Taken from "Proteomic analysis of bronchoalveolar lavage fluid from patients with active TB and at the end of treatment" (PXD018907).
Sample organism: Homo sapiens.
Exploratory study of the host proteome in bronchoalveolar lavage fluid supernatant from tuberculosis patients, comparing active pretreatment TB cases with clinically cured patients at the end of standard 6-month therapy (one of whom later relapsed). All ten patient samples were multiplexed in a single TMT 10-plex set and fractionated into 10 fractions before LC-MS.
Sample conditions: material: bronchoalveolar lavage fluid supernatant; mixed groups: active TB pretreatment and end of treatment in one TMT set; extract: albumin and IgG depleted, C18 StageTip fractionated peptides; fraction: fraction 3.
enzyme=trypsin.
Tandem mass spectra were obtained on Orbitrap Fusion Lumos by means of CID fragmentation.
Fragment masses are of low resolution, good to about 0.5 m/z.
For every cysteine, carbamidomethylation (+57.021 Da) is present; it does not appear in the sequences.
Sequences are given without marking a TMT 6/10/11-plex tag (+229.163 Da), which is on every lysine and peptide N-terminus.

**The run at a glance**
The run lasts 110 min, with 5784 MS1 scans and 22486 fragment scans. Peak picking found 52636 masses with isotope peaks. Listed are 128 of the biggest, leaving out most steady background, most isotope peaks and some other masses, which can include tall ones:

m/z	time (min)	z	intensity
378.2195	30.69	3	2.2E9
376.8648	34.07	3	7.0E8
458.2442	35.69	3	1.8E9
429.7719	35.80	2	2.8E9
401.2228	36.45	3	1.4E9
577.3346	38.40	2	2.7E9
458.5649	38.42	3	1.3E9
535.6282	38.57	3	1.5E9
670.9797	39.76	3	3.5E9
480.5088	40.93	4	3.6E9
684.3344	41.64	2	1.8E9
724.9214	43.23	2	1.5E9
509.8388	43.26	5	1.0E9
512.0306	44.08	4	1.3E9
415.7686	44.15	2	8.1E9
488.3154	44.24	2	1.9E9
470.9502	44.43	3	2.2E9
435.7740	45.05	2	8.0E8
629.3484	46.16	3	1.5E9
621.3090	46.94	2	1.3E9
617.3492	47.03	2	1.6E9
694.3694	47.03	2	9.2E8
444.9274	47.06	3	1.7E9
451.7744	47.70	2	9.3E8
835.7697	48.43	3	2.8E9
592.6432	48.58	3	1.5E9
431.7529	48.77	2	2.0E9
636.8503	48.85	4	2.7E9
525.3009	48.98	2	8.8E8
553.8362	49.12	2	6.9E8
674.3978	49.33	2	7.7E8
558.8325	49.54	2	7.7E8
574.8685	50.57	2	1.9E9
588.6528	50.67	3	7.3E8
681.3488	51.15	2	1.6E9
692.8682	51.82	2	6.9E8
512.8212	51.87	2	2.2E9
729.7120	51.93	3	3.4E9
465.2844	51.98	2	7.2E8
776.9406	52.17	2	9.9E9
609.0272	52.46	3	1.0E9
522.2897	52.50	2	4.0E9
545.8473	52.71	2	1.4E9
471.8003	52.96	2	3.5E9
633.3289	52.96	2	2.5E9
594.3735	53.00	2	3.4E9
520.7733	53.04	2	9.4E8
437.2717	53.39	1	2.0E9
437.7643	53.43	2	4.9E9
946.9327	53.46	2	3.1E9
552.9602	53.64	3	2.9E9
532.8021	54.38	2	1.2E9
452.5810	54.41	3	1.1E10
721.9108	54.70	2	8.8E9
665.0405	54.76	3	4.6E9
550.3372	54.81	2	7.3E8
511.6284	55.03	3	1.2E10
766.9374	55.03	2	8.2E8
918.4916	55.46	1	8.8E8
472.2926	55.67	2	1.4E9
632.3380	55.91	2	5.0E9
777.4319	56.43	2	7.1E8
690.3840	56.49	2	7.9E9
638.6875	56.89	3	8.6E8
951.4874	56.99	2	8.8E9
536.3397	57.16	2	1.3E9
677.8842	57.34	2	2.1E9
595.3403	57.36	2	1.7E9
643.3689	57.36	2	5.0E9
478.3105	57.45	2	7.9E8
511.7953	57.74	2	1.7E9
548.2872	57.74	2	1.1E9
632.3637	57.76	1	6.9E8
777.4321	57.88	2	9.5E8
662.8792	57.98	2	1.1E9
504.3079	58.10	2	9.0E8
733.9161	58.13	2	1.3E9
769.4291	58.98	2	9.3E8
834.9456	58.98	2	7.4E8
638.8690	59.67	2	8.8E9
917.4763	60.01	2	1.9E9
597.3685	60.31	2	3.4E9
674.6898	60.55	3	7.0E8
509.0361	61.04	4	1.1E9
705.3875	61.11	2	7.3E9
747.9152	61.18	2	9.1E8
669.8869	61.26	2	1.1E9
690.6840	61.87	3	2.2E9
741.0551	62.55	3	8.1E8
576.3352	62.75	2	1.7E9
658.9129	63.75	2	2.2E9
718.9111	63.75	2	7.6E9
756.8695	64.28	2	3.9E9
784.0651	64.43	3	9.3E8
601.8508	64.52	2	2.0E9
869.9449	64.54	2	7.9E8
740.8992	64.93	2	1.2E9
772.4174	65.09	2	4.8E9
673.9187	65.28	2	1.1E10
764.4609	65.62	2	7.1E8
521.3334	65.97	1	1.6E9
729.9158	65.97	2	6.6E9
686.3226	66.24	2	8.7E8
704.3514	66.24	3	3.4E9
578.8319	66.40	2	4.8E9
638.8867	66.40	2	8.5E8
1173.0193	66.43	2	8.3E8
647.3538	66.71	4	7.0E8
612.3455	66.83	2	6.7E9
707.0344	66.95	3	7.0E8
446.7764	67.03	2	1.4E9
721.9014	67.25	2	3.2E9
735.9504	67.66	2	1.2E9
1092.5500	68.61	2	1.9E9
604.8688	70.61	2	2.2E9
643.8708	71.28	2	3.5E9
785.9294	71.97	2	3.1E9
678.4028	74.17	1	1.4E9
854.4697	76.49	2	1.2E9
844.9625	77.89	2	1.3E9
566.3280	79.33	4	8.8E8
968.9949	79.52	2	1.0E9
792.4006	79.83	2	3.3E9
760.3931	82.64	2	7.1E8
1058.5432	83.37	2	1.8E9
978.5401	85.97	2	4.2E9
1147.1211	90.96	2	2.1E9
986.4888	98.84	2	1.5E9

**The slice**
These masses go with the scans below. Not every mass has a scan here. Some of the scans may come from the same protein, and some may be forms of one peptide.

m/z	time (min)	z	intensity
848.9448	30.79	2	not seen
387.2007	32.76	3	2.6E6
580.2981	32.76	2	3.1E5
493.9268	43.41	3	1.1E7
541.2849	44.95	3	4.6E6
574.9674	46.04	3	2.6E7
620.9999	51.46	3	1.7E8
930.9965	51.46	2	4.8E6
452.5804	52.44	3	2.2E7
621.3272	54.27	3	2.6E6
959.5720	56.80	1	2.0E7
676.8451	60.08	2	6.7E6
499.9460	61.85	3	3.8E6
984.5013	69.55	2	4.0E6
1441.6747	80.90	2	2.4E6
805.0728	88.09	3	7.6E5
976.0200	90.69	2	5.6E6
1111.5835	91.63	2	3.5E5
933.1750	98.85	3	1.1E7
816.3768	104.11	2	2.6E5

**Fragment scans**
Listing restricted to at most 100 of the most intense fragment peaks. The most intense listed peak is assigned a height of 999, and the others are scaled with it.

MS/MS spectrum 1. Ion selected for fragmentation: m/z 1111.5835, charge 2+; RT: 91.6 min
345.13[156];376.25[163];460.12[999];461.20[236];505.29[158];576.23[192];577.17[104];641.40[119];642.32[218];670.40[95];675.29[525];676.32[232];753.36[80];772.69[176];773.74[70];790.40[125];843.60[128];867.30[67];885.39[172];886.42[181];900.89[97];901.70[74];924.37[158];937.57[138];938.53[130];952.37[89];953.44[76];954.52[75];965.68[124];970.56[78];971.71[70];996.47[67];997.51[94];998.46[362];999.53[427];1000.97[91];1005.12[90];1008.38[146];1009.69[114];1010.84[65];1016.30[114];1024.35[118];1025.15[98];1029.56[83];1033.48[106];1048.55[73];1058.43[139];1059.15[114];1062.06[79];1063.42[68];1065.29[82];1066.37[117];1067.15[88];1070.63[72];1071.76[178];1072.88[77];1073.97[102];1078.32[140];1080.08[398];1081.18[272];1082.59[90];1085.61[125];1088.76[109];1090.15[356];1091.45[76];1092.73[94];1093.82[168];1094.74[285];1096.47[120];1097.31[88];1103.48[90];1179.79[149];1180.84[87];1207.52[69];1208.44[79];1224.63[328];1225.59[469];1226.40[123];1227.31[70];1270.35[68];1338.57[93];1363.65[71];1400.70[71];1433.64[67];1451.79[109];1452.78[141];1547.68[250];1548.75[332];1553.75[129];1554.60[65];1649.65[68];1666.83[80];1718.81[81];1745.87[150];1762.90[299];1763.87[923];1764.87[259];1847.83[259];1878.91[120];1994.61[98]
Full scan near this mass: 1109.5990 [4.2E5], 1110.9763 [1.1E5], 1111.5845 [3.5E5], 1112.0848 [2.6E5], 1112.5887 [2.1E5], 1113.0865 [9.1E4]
Leading candidate: DDPLTNLN[Deamidated]TAFDVAEK [90%]
Peak identities:
376.25: y1
505.29: y2
576.23: y3
675.29: y4
790.40: y5
937.57: y6
1008.38: y7
1224.63: y9
1451.79: y11
1762.90: y14
345.13: b1
460.12: b2
670.40: b4
885.39: b6
998.46: b7
1547.68: b12
1091.45: y8-H2O
1207.52: y9-NH3
1433.64: y11-H2O
1745.87: y14-NH3
753.36: b5-H2O
867.30: b6-H2O
1096.47: b8-NH3
642.32: a4
970.56: a7
461.20: b2 iso1
676.32: y4 iso1
1097.31: b8-NH3 iso1

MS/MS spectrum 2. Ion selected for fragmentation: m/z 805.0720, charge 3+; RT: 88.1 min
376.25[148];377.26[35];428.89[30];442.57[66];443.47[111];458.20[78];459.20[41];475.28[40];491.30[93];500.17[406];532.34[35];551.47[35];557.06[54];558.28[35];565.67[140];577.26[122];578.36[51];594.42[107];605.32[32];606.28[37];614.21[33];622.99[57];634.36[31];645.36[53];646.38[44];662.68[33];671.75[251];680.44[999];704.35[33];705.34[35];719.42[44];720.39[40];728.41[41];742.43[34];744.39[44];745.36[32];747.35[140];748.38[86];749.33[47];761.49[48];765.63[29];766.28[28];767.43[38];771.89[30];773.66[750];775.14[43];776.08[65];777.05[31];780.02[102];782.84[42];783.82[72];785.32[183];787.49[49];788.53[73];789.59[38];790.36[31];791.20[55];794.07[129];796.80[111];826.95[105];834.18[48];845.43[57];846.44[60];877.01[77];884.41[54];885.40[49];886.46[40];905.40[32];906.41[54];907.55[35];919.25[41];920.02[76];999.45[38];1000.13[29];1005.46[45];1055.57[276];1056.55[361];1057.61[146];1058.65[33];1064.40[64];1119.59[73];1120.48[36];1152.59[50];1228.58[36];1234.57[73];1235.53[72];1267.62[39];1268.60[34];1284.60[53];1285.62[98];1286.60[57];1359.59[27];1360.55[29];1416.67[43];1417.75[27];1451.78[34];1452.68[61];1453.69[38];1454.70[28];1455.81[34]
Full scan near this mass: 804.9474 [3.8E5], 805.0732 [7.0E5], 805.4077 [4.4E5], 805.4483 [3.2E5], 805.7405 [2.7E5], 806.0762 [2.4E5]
Leading candidate: MTDGLHNMGGDPITVIDEIR [99%]
Peak identities:
532.34: y4
645.36: y5
744.39: y6
845.43: y7
1055.57: y9
1284.60: y12
577.26: b3
747.35: b5
884.41: b6
500.17: b7^2
565.67: b8^2
785.32: b13^2
578.36: b3 iso1
748.38: b5 iso1

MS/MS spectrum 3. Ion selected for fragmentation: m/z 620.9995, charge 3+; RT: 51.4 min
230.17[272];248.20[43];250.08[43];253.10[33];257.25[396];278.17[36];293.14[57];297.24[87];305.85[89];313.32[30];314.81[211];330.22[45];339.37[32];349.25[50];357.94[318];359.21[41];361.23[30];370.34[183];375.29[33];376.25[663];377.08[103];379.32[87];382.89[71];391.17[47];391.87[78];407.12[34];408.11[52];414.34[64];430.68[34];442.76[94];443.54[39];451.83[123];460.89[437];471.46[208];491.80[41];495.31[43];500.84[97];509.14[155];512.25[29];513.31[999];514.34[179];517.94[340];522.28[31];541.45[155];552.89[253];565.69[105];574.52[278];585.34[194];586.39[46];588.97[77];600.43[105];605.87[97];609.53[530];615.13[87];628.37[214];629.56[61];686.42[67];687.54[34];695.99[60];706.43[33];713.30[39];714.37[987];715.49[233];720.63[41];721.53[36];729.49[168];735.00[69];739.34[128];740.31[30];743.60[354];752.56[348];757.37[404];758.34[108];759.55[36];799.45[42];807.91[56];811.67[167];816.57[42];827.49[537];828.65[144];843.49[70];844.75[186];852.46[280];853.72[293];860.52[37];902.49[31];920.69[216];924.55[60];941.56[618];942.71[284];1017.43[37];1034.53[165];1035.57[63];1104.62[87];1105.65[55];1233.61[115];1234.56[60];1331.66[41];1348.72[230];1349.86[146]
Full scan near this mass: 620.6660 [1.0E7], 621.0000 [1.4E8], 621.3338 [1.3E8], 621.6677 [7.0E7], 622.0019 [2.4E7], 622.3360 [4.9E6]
Leading candidate: QLNEINYEDHK [99%]
Peak identities:
376.25: y1
513.31: y2
257.25: y2^2
628.37: y3
314.81: y3^2
757.37: y4
379.32: y4^2
460.89: y5^2
1034.53: y6
517.94: y6^2
574.52: y7^2
695.99: y9^2
752.56: y10^2
585.34: b3
714.37: b4
357.94: b4^2
827.49: b5
414.34: b5^2
941.56: b6
1104.62: b7
552.89: b7^2
1233.61: b8
1348.72: b9
743.60: b10^2
359.21: y1-NH3
495.31: y2-H2O
739.34: y4-H2O
902.49: y5-H2O
451.83: y5-H2O^2
1331.66: b9-NH3
330.22: a1
686.42: a4
471.46: b6^2 or b2
615.13: prec-H2O^3
377.08: y1 iso1
514.34: y2 iso1
586.39: b3 iso1
629.56: y3 iso1
715.49: b4 iso1
740.31: y4-H2O iso1
758.34: y4 iso1
828.65: b5 iso1
942.71: b6 iso1
1035.57: y6 iso1
1105.65: b7 iso1
1234.56: b8 iso1
1349.86: b9 iso1

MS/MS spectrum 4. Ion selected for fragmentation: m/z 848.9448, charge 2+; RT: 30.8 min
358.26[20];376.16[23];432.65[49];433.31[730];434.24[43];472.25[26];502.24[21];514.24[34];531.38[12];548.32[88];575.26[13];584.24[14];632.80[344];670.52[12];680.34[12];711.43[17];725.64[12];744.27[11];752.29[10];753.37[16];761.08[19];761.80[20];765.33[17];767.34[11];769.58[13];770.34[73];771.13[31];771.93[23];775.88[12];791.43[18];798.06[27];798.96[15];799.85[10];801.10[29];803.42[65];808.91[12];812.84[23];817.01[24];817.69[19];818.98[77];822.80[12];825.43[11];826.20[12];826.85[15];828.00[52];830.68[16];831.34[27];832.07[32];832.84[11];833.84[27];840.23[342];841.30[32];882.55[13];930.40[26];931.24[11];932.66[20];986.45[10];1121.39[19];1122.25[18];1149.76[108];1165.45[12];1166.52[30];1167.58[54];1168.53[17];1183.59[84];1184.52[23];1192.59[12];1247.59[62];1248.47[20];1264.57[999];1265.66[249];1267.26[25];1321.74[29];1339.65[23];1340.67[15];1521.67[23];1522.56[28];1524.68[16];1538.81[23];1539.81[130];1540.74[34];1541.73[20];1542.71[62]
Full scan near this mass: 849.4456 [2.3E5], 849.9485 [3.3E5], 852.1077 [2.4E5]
Leading candidate: QRPCQSYN[Deamidated]GK [99%]
Peak identities:
376.16: y1
433.31: y2
548.32: y3
711.43: y4
1183.59: y8
1339.65: y9
514.24: b2
1149.76: b7
1264.57: b8
632.80: b8^2
1166.52: y8-NH3
1247.59: b8-NH3
840.23: prec-H2O^2
434.24: y2 iso1
1184.52: y8 iso1
1248.47: b8-NH3 iso1
1265.66: b8 iso1
1340.67: y9 iso1

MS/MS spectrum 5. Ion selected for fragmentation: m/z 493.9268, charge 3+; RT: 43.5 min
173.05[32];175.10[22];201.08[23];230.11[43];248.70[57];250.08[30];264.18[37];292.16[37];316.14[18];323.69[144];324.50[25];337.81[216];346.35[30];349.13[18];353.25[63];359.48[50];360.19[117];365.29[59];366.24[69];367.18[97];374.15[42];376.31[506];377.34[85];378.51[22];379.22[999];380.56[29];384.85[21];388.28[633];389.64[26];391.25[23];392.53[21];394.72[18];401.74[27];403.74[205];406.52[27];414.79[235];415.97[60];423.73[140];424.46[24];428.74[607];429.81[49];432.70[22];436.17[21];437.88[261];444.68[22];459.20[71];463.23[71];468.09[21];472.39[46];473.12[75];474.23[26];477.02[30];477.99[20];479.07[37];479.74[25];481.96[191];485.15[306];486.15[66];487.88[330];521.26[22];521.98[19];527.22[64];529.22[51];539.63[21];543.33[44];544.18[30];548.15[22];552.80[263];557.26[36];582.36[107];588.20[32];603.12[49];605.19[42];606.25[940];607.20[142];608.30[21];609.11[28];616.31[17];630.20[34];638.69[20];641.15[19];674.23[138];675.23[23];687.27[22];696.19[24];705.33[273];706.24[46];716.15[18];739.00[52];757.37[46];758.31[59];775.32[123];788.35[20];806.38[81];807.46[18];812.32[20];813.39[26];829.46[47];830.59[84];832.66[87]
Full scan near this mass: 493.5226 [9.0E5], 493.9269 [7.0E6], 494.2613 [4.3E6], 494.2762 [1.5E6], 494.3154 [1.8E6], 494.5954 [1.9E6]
Leading candidate: HCFTVDDK [99%]
Peak identities:
376.31: y1
606.25: y3
705.33: y4
806.38: y5
403.74: y5^2
557.26: y7^2
367.18: b1
527.22: b2
674.23: b3
337.81: b3^2
775.32: b4
388.28: b4^2
437.88: b5^2
552.80: b7^2
379.22: b4-H2O^2
428.74: b5-H2O^2
487.88: prec-H2O^3
377.34: y1 iso1
607.20: y3 iso1
675.23: b3 iso1
706.24: y4 iso1
807.46: y5 iso1

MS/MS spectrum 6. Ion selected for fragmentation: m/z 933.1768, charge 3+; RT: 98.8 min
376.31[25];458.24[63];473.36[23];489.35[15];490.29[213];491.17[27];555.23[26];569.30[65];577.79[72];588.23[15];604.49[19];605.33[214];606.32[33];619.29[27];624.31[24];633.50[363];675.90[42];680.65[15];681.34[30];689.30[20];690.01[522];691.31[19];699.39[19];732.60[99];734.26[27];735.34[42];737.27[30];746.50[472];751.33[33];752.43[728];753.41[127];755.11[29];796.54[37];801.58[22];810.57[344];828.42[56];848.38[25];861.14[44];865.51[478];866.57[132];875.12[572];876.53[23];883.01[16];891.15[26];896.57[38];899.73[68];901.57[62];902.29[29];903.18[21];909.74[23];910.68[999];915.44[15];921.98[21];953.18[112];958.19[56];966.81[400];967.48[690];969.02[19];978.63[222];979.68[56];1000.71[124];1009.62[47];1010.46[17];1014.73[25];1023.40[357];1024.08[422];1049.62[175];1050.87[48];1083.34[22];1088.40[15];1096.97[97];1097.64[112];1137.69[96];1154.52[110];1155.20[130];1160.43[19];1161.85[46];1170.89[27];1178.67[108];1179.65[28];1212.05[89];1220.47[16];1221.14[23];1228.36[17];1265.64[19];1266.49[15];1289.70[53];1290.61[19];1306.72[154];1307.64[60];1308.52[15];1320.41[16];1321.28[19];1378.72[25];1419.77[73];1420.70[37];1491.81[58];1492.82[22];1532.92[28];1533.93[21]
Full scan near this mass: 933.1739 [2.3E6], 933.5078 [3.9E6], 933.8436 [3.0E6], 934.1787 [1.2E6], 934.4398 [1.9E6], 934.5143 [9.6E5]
Leading candidate: IDQLEGDHQLIQEALIFDNK [99%]
Peak identities:
376.31: y1
490.29: y2
605.33: y3
752.43: y4
865.51: y5
978.63: y6
1049.62: y7
1178.67: y8
1306.72: y9
1419.77: y10
1532.92: y11
899.73: y13^2
458.24: b2
699.39: b4
828.42: b5
1000.71: b7
1137.69: b8
1265.64: b9
633.50: b9^2
1378.72: b10
690.01: b10^2
1491.81: b11
746.50: b11^2
810.57: b12^2
875.12: b13^2
910.68: b14^2
967.48: b15^2
1023.40: b16^2
1096.97: b17^2
1154.52: b18^2
1212.05: b19^2
1289.70: y9-NH3
491.17: y2 iso1
606.32: y3 iso1
753.41: y4 iso1
866.57: y5 iso1
979.68: y6 iso1
1179.65: y8 iso1
1266.49: b9 iso1
1290.61: y9-NH3 iso1
1307.64: y9 iso1
1420.70: y10 iso1
1492.82: b11 iso1
1533.93: y11 iso1

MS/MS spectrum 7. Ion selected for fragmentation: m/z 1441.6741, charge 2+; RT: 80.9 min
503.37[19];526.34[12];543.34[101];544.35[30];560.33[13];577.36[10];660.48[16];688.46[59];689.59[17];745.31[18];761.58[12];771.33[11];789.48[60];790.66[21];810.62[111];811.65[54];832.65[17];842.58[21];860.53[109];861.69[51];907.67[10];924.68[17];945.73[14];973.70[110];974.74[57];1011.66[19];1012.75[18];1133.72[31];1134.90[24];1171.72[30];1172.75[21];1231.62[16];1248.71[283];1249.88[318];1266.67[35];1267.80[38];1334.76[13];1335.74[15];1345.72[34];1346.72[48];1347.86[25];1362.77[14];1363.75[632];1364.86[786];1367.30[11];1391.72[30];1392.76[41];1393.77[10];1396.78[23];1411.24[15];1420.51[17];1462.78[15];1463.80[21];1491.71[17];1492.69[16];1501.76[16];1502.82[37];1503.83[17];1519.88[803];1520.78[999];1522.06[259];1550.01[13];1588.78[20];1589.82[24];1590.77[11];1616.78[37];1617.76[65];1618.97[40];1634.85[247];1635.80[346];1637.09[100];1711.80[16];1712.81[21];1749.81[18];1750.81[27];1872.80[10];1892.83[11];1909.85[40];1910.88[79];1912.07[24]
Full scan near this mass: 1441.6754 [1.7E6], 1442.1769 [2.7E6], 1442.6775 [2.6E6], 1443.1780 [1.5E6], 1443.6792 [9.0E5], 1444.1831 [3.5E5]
Leading candidate: WSGQTAICDN[Deamidated]GAGYCSNPGIPIGTR [99%]
Peak identities:
543.34: y5
810.62: y8
1011.66: y10
1171.72: y11
1391.72: y13
1519.88: y15
1634.85: y16
1909.85: y18
688.46: b4
789.48: b5
860.53: b6
973.70: b7
1133.72: b8
1248.71: b9
1363.75: b10
1491.71: b12
1711.80: b14
1502.82: y15-NH3
1616.78: y16-H2O
1617.76: y16-NH3
842.58: b6-H2O
1345.72: b10-H2O
1346.72: b10-NH3
1392.76: a11
1463.80: a12
1520.78: a13
544.35: y5 iso1
689.59: b4 iso1
790.66: b5 iso1
811.65: y8 iso1
861.69: b6 iso1
974.74: b7 iso1
1134.90: b8 iso1
1172.75: y11 iso1
1347.86: b10-NH3 iso1
1492.69: b12 iso1
1503.83: y15-NH3 iso1
1712.81: b14 iso1

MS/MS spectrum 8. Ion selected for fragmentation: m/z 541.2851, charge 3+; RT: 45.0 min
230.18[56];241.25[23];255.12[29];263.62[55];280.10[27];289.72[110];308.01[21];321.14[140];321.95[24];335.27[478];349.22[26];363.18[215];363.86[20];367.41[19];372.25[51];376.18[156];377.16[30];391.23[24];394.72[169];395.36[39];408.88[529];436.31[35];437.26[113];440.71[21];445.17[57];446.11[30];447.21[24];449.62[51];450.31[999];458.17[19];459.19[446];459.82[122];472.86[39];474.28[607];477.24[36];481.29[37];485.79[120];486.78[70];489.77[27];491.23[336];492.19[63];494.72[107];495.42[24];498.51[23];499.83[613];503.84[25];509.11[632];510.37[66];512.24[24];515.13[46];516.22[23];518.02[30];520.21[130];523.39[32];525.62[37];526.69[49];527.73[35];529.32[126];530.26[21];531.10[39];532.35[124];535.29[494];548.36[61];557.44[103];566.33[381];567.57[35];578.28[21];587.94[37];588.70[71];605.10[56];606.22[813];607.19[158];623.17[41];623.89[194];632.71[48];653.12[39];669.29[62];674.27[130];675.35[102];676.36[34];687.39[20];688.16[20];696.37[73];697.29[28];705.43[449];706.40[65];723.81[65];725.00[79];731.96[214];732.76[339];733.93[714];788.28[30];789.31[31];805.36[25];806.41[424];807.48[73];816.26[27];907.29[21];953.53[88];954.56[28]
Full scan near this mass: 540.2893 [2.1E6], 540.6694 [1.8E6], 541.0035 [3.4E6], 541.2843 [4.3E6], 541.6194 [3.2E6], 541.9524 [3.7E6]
Against scan 5, the neutral mass is about 142.07 Da heavier. The peaks in common include scan 5's y1, y3, y4 and y5. Moved by the same mass, divided by the ion's charge: that scan's b2 to 669.29 (b4 here), b3 to 816.26 (b5 here), b3^2 to 408.88 (b5^2 here), b4^2 to 459.19 (b6^2 here), b7^2 to 623.89 (b9^2 here).
Leading candidate: AAHCFTVDDK [99%]
Peak identities:
376.18: y1
491.23: y2
606.22: y3
705.43: y4
806.41: y5
953.53: y6
372.25: b2
669.29: b4
335.27: b4^2
816.26: b5
408.88: b5^2
459.19: b6^2
566.33: b8^2
623.89: b9^2
394.72: y5-H2O^2
450.31: b6-H2O^2
499.83: b7-H2O^2
509.11: b7^2 or b3
557.44: y7^2 or b8-H2O^2
535.29: prec-H2O^3
377.16: y1 iso1
492.19: y2 iso1
607.19: y3 iso1
706.40: y4 iso1
807.48: y5 iso1
954.56: y6 iso1

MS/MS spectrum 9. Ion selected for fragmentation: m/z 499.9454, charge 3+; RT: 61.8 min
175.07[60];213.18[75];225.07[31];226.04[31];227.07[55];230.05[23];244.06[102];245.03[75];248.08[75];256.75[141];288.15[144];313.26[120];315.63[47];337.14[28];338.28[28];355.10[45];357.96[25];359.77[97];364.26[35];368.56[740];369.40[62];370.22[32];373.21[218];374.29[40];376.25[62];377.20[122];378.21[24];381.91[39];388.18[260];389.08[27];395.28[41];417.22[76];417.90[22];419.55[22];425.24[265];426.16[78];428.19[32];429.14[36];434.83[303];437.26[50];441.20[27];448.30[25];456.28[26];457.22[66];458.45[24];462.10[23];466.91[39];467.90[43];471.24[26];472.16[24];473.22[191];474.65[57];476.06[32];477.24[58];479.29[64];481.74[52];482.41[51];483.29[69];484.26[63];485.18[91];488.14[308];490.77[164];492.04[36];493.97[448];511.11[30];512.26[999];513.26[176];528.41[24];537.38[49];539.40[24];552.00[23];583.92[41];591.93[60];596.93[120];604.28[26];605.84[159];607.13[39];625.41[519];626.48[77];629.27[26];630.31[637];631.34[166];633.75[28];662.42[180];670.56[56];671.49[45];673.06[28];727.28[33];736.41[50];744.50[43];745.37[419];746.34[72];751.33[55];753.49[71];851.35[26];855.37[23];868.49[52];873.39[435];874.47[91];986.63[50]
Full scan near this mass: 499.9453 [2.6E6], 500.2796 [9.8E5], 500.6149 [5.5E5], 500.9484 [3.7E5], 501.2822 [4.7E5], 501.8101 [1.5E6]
Leading candidate: GTLEDQLSHLR [99%]
Peak identities:
175.07: y1
288.15: y2
425.24: y3
512.26: y4
256.75: y4^2
625.41: y5
313.26: y5^2
753.49: y6
377.20: y6^2
868.49: y7
434.83: y7^2
388.18: b2
630.31: b4
745.37: b5
373.21: b5^2
873.39: b6
605.84: b9^2
662.42: b10^2
483.29: b3-H2O
596.93: b9-H2O^2
473.22: a3
485.18: b7-H2O^2 or b7-NH3^2
389.08: b2 iso1
426.16: y3 iso1
513.26: y4 iso1
626.48: y5 iso1
631.34: b4 iso1
746.34: b5 iso1
874.47: b6 iso1

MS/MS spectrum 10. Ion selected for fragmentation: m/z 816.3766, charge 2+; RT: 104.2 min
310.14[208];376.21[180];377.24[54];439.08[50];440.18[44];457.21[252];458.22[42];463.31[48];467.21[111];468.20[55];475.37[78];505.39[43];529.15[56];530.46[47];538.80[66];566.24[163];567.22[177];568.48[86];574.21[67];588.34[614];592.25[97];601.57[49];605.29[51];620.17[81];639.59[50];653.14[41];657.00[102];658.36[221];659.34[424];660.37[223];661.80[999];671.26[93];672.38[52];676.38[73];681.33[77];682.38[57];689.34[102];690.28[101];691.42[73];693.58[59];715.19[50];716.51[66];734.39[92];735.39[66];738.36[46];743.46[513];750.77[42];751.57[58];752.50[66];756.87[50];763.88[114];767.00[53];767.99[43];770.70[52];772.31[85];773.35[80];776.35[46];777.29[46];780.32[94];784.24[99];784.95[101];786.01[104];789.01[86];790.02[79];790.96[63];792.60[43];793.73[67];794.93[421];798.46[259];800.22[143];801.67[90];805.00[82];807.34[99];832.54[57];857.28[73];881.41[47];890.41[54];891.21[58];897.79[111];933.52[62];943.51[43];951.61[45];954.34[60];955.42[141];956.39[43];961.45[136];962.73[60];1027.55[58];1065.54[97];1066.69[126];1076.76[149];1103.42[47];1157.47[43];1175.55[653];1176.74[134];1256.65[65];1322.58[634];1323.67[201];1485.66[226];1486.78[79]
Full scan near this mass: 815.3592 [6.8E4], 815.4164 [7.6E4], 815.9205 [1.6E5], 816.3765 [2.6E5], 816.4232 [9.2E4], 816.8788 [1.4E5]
Leading candidate: DMENLEDVFYQ [99%]
Peak identities:
310.14: y2
457.21: y3
671.26: y5
800.22: y6
1027.55: y8
605.29: b3
832.54: b5
961.45: b6
1175.55: b8
1322.58: b9
1485.66: b10
943.51: b6-H2O
1157.47: b8-H2O
807.34: prec-H2O^2
672.38: y5 iso1
1176.74: b8 iso1
1323.67: b9 iso1
1486.78: b10 iso1

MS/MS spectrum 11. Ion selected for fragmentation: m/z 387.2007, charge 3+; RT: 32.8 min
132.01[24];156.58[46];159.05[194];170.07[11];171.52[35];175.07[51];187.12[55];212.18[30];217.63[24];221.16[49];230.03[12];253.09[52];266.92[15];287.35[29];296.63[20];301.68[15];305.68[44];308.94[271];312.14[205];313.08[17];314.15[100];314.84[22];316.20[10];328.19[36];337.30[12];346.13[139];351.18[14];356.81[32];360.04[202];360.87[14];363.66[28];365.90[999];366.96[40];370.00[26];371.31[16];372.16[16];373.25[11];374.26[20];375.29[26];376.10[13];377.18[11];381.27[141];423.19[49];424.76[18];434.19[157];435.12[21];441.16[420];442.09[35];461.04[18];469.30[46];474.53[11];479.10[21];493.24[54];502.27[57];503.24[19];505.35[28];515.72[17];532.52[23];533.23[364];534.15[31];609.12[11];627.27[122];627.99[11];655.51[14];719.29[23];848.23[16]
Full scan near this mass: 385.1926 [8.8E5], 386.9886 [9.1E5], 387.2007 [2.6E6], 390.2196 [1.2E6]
Leading candidate: GM[Oxidation]VWEHR [99%]
Peak identities:
175.07: y1
312.14: y2
156.58: y2^2
441.16: y3
221.16: y3^2
627.27: y4
314.15: y4^2
363.66: y5^2
434.19: b2
533.23: b3
719.29: b4
360.04: b4^2
493.24: b6^2
423.19: y3-H2O
505.35: a3
381.27: prec-H2O^3
159.05: imm W
435.12: b2 iso1
442.09: y3 iso1
534.15: b3 iso1

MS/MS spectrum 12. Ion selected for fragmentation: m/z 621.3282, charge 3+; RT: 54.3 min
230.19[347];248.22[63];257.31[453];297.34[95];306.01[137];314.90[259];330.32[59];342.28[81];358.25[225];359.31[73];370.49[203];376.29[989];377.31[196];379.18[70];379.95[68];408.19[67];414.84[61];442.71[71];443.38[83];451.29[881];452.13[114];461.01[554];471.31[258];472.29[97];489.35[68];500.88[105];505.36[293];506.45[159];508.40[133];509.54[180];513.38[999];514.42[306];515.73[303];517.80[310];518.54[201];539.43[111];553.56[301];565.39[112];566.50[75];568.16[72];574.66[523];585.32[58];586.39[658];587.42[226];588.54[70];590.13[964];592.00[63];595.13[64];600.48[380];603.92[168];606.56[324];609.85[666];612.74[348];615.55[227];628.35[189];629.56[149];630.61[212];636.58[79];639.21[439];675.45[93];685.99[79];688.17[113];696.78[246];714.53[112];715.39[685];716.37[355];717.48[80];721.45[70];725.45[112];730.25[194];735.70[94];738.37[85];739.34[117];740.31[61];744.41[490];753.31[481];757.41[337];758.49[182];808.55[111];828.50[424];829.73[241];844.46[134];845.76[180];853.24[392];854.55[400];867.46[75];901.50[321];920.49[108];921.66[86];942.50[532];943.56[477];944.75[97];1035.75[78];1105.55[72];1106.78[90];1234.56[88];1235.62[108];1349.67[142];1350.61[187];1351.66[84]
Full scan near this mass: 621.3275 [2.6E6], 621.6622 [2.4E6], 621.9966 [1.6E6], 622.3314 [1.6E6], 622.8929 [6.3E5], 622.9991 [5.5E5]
Relative to scan 3, this peptide measures about 0.99 Da heavier. Recurring here: scan 3's y2^2, y3, y3^2, y4, y4^2, y5^2, y6^2 and y7^2.
Leading candidate: QLN[Deamidated]EINYEDHK [90%]; alternatively Q[Deamidated]LNEINYEDHK [5%]
The peaks do not settle the modification site.
Peak identities for the leading candidate:
376.29: y1
513.38: y2
257.31: y2^2
628.35: y3
314.90: y3^2
757.41: y4
379.18: y4^2
920.49: y5
461.01: y5^2
517.80: y6^2
574.66: y7^2
639.21: y8^2
696.78: y9^2
753.31: y10^2
471.31: b2
586.39: b3
715.39: b4
828.50: b5
414.84: b5^2
942.50: b6
1105.55: b7
553.56: b7^2
1234.56: b8
1349.67: b9
675.45: b9^2
565.39: y7-H2O^2
330.32: a1
443.38: a2
615.55: prec-H2O^3
377.31: y1 iso1
472.29: b2 iso1
514.42: y2 iso1
587.42: b3 iso1
716.37: b4 iso1
758.49: y4 iso1

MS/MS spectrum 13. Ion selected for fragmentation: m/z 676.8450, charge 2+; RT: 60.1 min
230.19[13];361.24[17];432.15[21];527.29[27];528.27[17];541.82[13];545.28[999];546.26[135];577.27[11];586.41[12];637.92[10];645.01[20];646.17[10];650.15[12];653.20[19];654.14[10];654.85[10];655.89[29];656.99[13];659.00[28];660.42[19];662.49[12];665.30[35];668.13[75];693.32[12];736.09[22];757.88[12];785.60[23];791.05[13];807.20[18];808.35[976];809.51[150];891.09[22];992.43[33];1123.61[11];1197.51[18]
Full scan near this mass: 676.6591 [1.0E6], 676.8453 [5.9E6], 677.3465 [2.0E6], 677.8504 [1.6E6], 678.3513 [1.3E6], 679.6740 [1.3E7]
Leading candidate: MANFDPSVSR [99%]
Peak identities:
545.28: y5
432.15: b2
546.26: b3
808.35: b5
527.29: y5-H2O
665.30: a4
809.51: b5 iso1

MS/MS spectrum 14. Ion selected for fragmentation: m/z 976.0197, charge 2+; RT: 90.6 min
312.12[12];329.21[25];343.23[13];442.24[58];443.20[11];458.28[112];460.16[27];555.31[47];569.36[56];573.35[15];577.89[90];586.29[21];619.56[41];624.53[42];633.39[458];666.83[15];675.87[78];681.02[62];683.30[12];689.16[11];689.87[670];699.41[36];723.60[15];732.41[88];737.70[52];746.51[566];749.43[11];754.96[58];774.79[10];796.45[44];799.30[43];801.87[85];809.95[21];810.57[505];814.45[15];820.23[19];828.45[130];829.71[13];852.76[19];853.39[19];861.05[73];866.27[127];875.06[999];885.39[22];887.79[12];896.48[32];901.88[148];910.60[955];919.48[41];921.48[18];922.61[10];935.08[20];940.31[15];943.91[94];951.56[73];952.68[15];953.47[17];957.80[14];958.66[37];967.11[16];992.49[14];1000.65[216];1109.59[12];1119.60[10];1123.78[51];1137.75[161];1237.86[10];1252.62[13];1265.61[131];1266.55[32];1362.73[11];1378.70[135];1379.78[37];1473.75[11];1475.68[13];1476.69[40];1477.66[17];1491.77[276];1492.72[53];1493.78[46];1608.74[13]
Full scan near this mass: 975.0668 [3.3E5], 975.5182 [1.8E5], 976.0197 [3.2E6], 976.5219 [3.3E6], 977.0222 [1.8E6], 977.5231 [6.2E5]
Compared with scan 6, the neutral mass is about 846.48 Da lighter. The peaks in common include scan 6's b9, b9^2, b10, b10^2, b11, b11^2, b13^2 and b14^2. Moved by the same mass: scan 6's y9 to 460.16 (y4 here), y10 to 573.35 (y5 here).
Leading candidate: IDQLEGDHQLIQEAL [99%]
Peak identities:
460.16: y4
573.35: y5
951.56: y8
458.28: b2
586.29: b3
699.41: b4
828.45: b5
885.39: b6
1000.65: b7
1137.75: b8
1265.61: b9
633.39: b9^2
1378.70: b10
689.87: b10^2
1491.77: b11
746.51: b11^2
875.06: b13^2
910.60: b14^2
442.24: y4-H2O
555.31: y5-H2O
796.45: y7-H2O
1476.69: y13-NH3
569.36: b3-NH3
810.57: b12^2 or b5-H2O
952.68: y8 iso1
1266.55: b9 iso1
1379.78: b10 iso1
1477.66: y13-NH3 iso1
1492.72: b11 iso1

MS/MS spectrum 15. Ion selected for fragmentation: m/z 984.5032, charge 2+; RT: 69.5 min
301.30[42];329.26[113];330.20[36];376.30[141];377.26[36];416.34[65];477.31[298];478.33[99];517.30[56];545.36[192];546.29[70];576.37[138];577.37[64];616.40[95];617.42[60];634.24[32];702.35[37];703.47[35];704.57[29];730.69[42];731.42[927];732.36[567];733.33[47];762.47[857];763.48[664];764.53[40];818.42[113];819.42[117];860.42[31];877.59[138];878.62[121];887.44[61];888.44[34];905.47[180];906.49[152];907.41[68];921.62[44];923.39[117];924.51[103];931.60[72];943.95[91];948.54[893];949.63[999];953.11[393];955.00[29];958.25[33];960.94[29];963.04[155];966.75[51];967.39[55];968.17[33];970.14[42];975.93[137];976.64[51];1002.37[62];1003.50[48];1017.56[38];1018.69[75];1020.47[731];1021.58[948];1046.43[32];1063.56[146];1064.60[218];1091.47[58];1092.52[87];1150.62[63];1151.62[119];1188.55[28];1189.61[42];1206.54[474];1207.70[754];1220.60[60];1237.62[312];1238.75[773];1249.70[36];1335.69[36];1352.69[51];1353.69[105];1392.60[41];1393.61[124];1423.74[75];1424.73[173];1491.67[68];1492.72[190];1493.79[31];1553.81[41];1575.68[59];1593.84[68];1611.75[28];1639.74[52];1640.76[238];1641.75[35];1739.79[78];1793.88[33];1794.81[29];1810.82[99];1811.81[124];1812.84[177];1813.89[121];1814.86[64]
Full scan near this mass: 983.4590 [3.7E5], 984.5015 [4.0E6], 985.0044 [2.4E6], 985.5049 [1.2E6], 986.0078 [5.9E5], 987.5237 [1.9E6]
Leading candidate: VSEADSSN[Deamidated]ADWVTK [99%]
Peak identities:
376.30: y1
477.31: y2
576.37: y3
762.47: y4
877.59: y5
948.54: y6
1063.56: y7
1150.62: y8
1237.62: y9
1352.69: y10
1423.74: y11
1639.74: y13
329.26: b1
416.34: b2
545.36: b3
616.40: b4
731.42: b5
818.42: b6
905.47: b7
1020.47: b8
1091.47: b9
1206.54: b10
1392.60: b11
1491.67: b12
860.42: y5-NH3
931.60: y6-NH3
1220.60: y9-NH3
1335.69: y10-NH3
887.44: b7-H2O
1002.37: b8-H2O
1188.55: b10-H2O
1189.61: b10-NH3
1575.68: b13-NH3
301.30: a1
517.30: a3
377.26: y1 iso1
478.33: y2 iso1
546.29: b3 iso1
577.37: y3 iso1
732.36: b5 iso1
888.44: b7-H2O iso1

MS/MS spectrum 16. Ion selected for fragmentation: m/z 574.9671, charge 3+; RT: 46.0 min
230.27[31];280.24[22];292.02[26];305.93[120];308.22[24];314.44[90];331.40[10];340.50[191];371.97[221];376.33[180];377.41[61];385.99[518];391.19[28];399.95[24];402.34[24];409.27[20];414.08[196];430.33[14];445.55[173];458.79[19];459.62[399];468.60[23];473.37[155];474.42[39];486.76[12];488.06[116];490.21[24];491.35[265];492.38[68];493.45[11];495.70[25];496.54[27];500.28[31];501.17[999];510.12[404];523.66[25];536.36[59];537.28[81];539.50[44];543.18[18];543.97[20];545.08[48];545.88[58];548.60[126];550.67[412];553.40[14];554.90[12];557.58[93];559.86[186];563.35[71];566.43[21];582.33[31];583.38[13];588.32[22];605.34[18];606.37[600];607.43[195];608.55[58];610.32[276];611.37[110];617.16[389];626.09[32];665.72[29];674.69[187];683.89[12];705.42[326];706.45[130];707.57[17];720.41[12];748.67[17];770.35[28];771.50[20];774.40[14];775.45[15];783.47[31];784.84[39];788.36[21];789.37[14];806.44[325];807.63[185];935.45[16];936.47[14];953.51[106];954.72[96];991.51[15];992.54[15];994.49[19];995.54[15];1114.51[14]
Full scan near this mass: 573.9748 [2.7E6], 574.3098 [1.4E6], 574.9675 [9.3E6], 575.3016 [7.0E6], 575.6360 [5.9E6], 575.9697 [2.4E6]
Relative to scan 8, this peptide measures about 101.05 Da heavier. The peaks in common include that scan's y1, y2, y3, y4, y5 and y6. Shifted by that mass, divided by the ion's charge: that scan's b2 to 473.37 (b3 here), b4 to 770.35 (b5 here), b4^2 to 385.99 (b5^2 here), b5^2 to 459.62 (b6^2 here), b6^2 to 510.12 (b7^2 here).
Leading candidate: TAAHCFTVDDK [99%]
Peak identities:
376.33: y1
491.35: y2
606.37: y3
705.42: y4
806.44: y5
953.51: y6
557.58: y7^2
626.09: y8^2
402.34: b2
473.37: b3
610.32: b4
305.93: b4^2
770.35: b5
385.99: b5^2
459.62: b6^2
510.12: b7^2
617.16: b9^2
674.69: b10^2
588.32: y3-H2O
377.41: y1 iso1
474.42: b3 iso1
492.38: y2 iso1
607.43: y3 iso1
611.37: b4 iso1
706.45: y4 iso1
807.63: y5 iso1

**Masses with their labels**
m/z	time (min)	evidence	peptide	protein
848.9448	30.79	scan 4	QRPCQSYN[Deamidated]GK	TSPAN8
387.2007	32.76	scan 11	GM[Oxidation]VWEHR	CFB
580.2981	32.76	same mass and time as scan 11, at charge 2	GM[Oxidation]VWEHR	CFB
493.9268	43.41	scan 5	HCFTVDDK	CFB
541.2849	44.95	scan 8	AAHCFTVDDK	CFB
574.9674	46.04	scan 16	TAAHCFTVDDK	CFB
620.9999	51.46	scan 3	QLNEINYEDHK	CFB
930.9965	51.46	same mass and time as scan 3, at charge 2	QLNEINYEDHK	CFB
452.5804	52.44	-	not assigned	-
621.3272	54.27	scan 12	QLN[Deamidated]EINYEDHK (site uncertain)	CFB
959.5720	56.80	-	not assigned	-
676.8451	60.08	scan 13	MANFDPSVSR	PLXDC2
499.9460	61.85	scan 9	GTLEDQLSHLR	ACTN1
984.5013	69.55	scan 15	VSEADSSN[Deamidated]ADWVTK	CFB
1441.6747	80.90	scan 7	WSGQTAICDN[Deamidated]GAGYCSNPGIPIGTR	CFB
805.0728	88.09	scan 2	MTDGLHNMGGDPITVIDEIR	CFB
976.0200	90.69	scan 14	IDQLEGDHQLIQEAL	ACTN1
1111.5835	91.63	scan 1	DDPLTNLN[Deamidated]TAFDVAEK	ACTN1
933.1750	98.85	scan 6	IDQLEGDHQLIQEALIFDNK	ACTN1
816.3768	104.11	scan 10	DMENLEDVFYQ	CFB

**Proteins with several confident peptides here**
- Scans 1, 6, 9 and 14: 4 peptides of Alpha-actinin-1 (ACTN1, P12814). These scans cover residues 199-214, 662-672 and 685-704 of its 892 residues.
- Scans 2, 3, 5, 7, 8, 10, 11, 12, 15 and 16: 9 peptides of Complement factor B (CFB, P00751). These scans cover residues 151-175, 324-348, 387-406, 457-467, 479-485 and 523-533 of its 764 residues.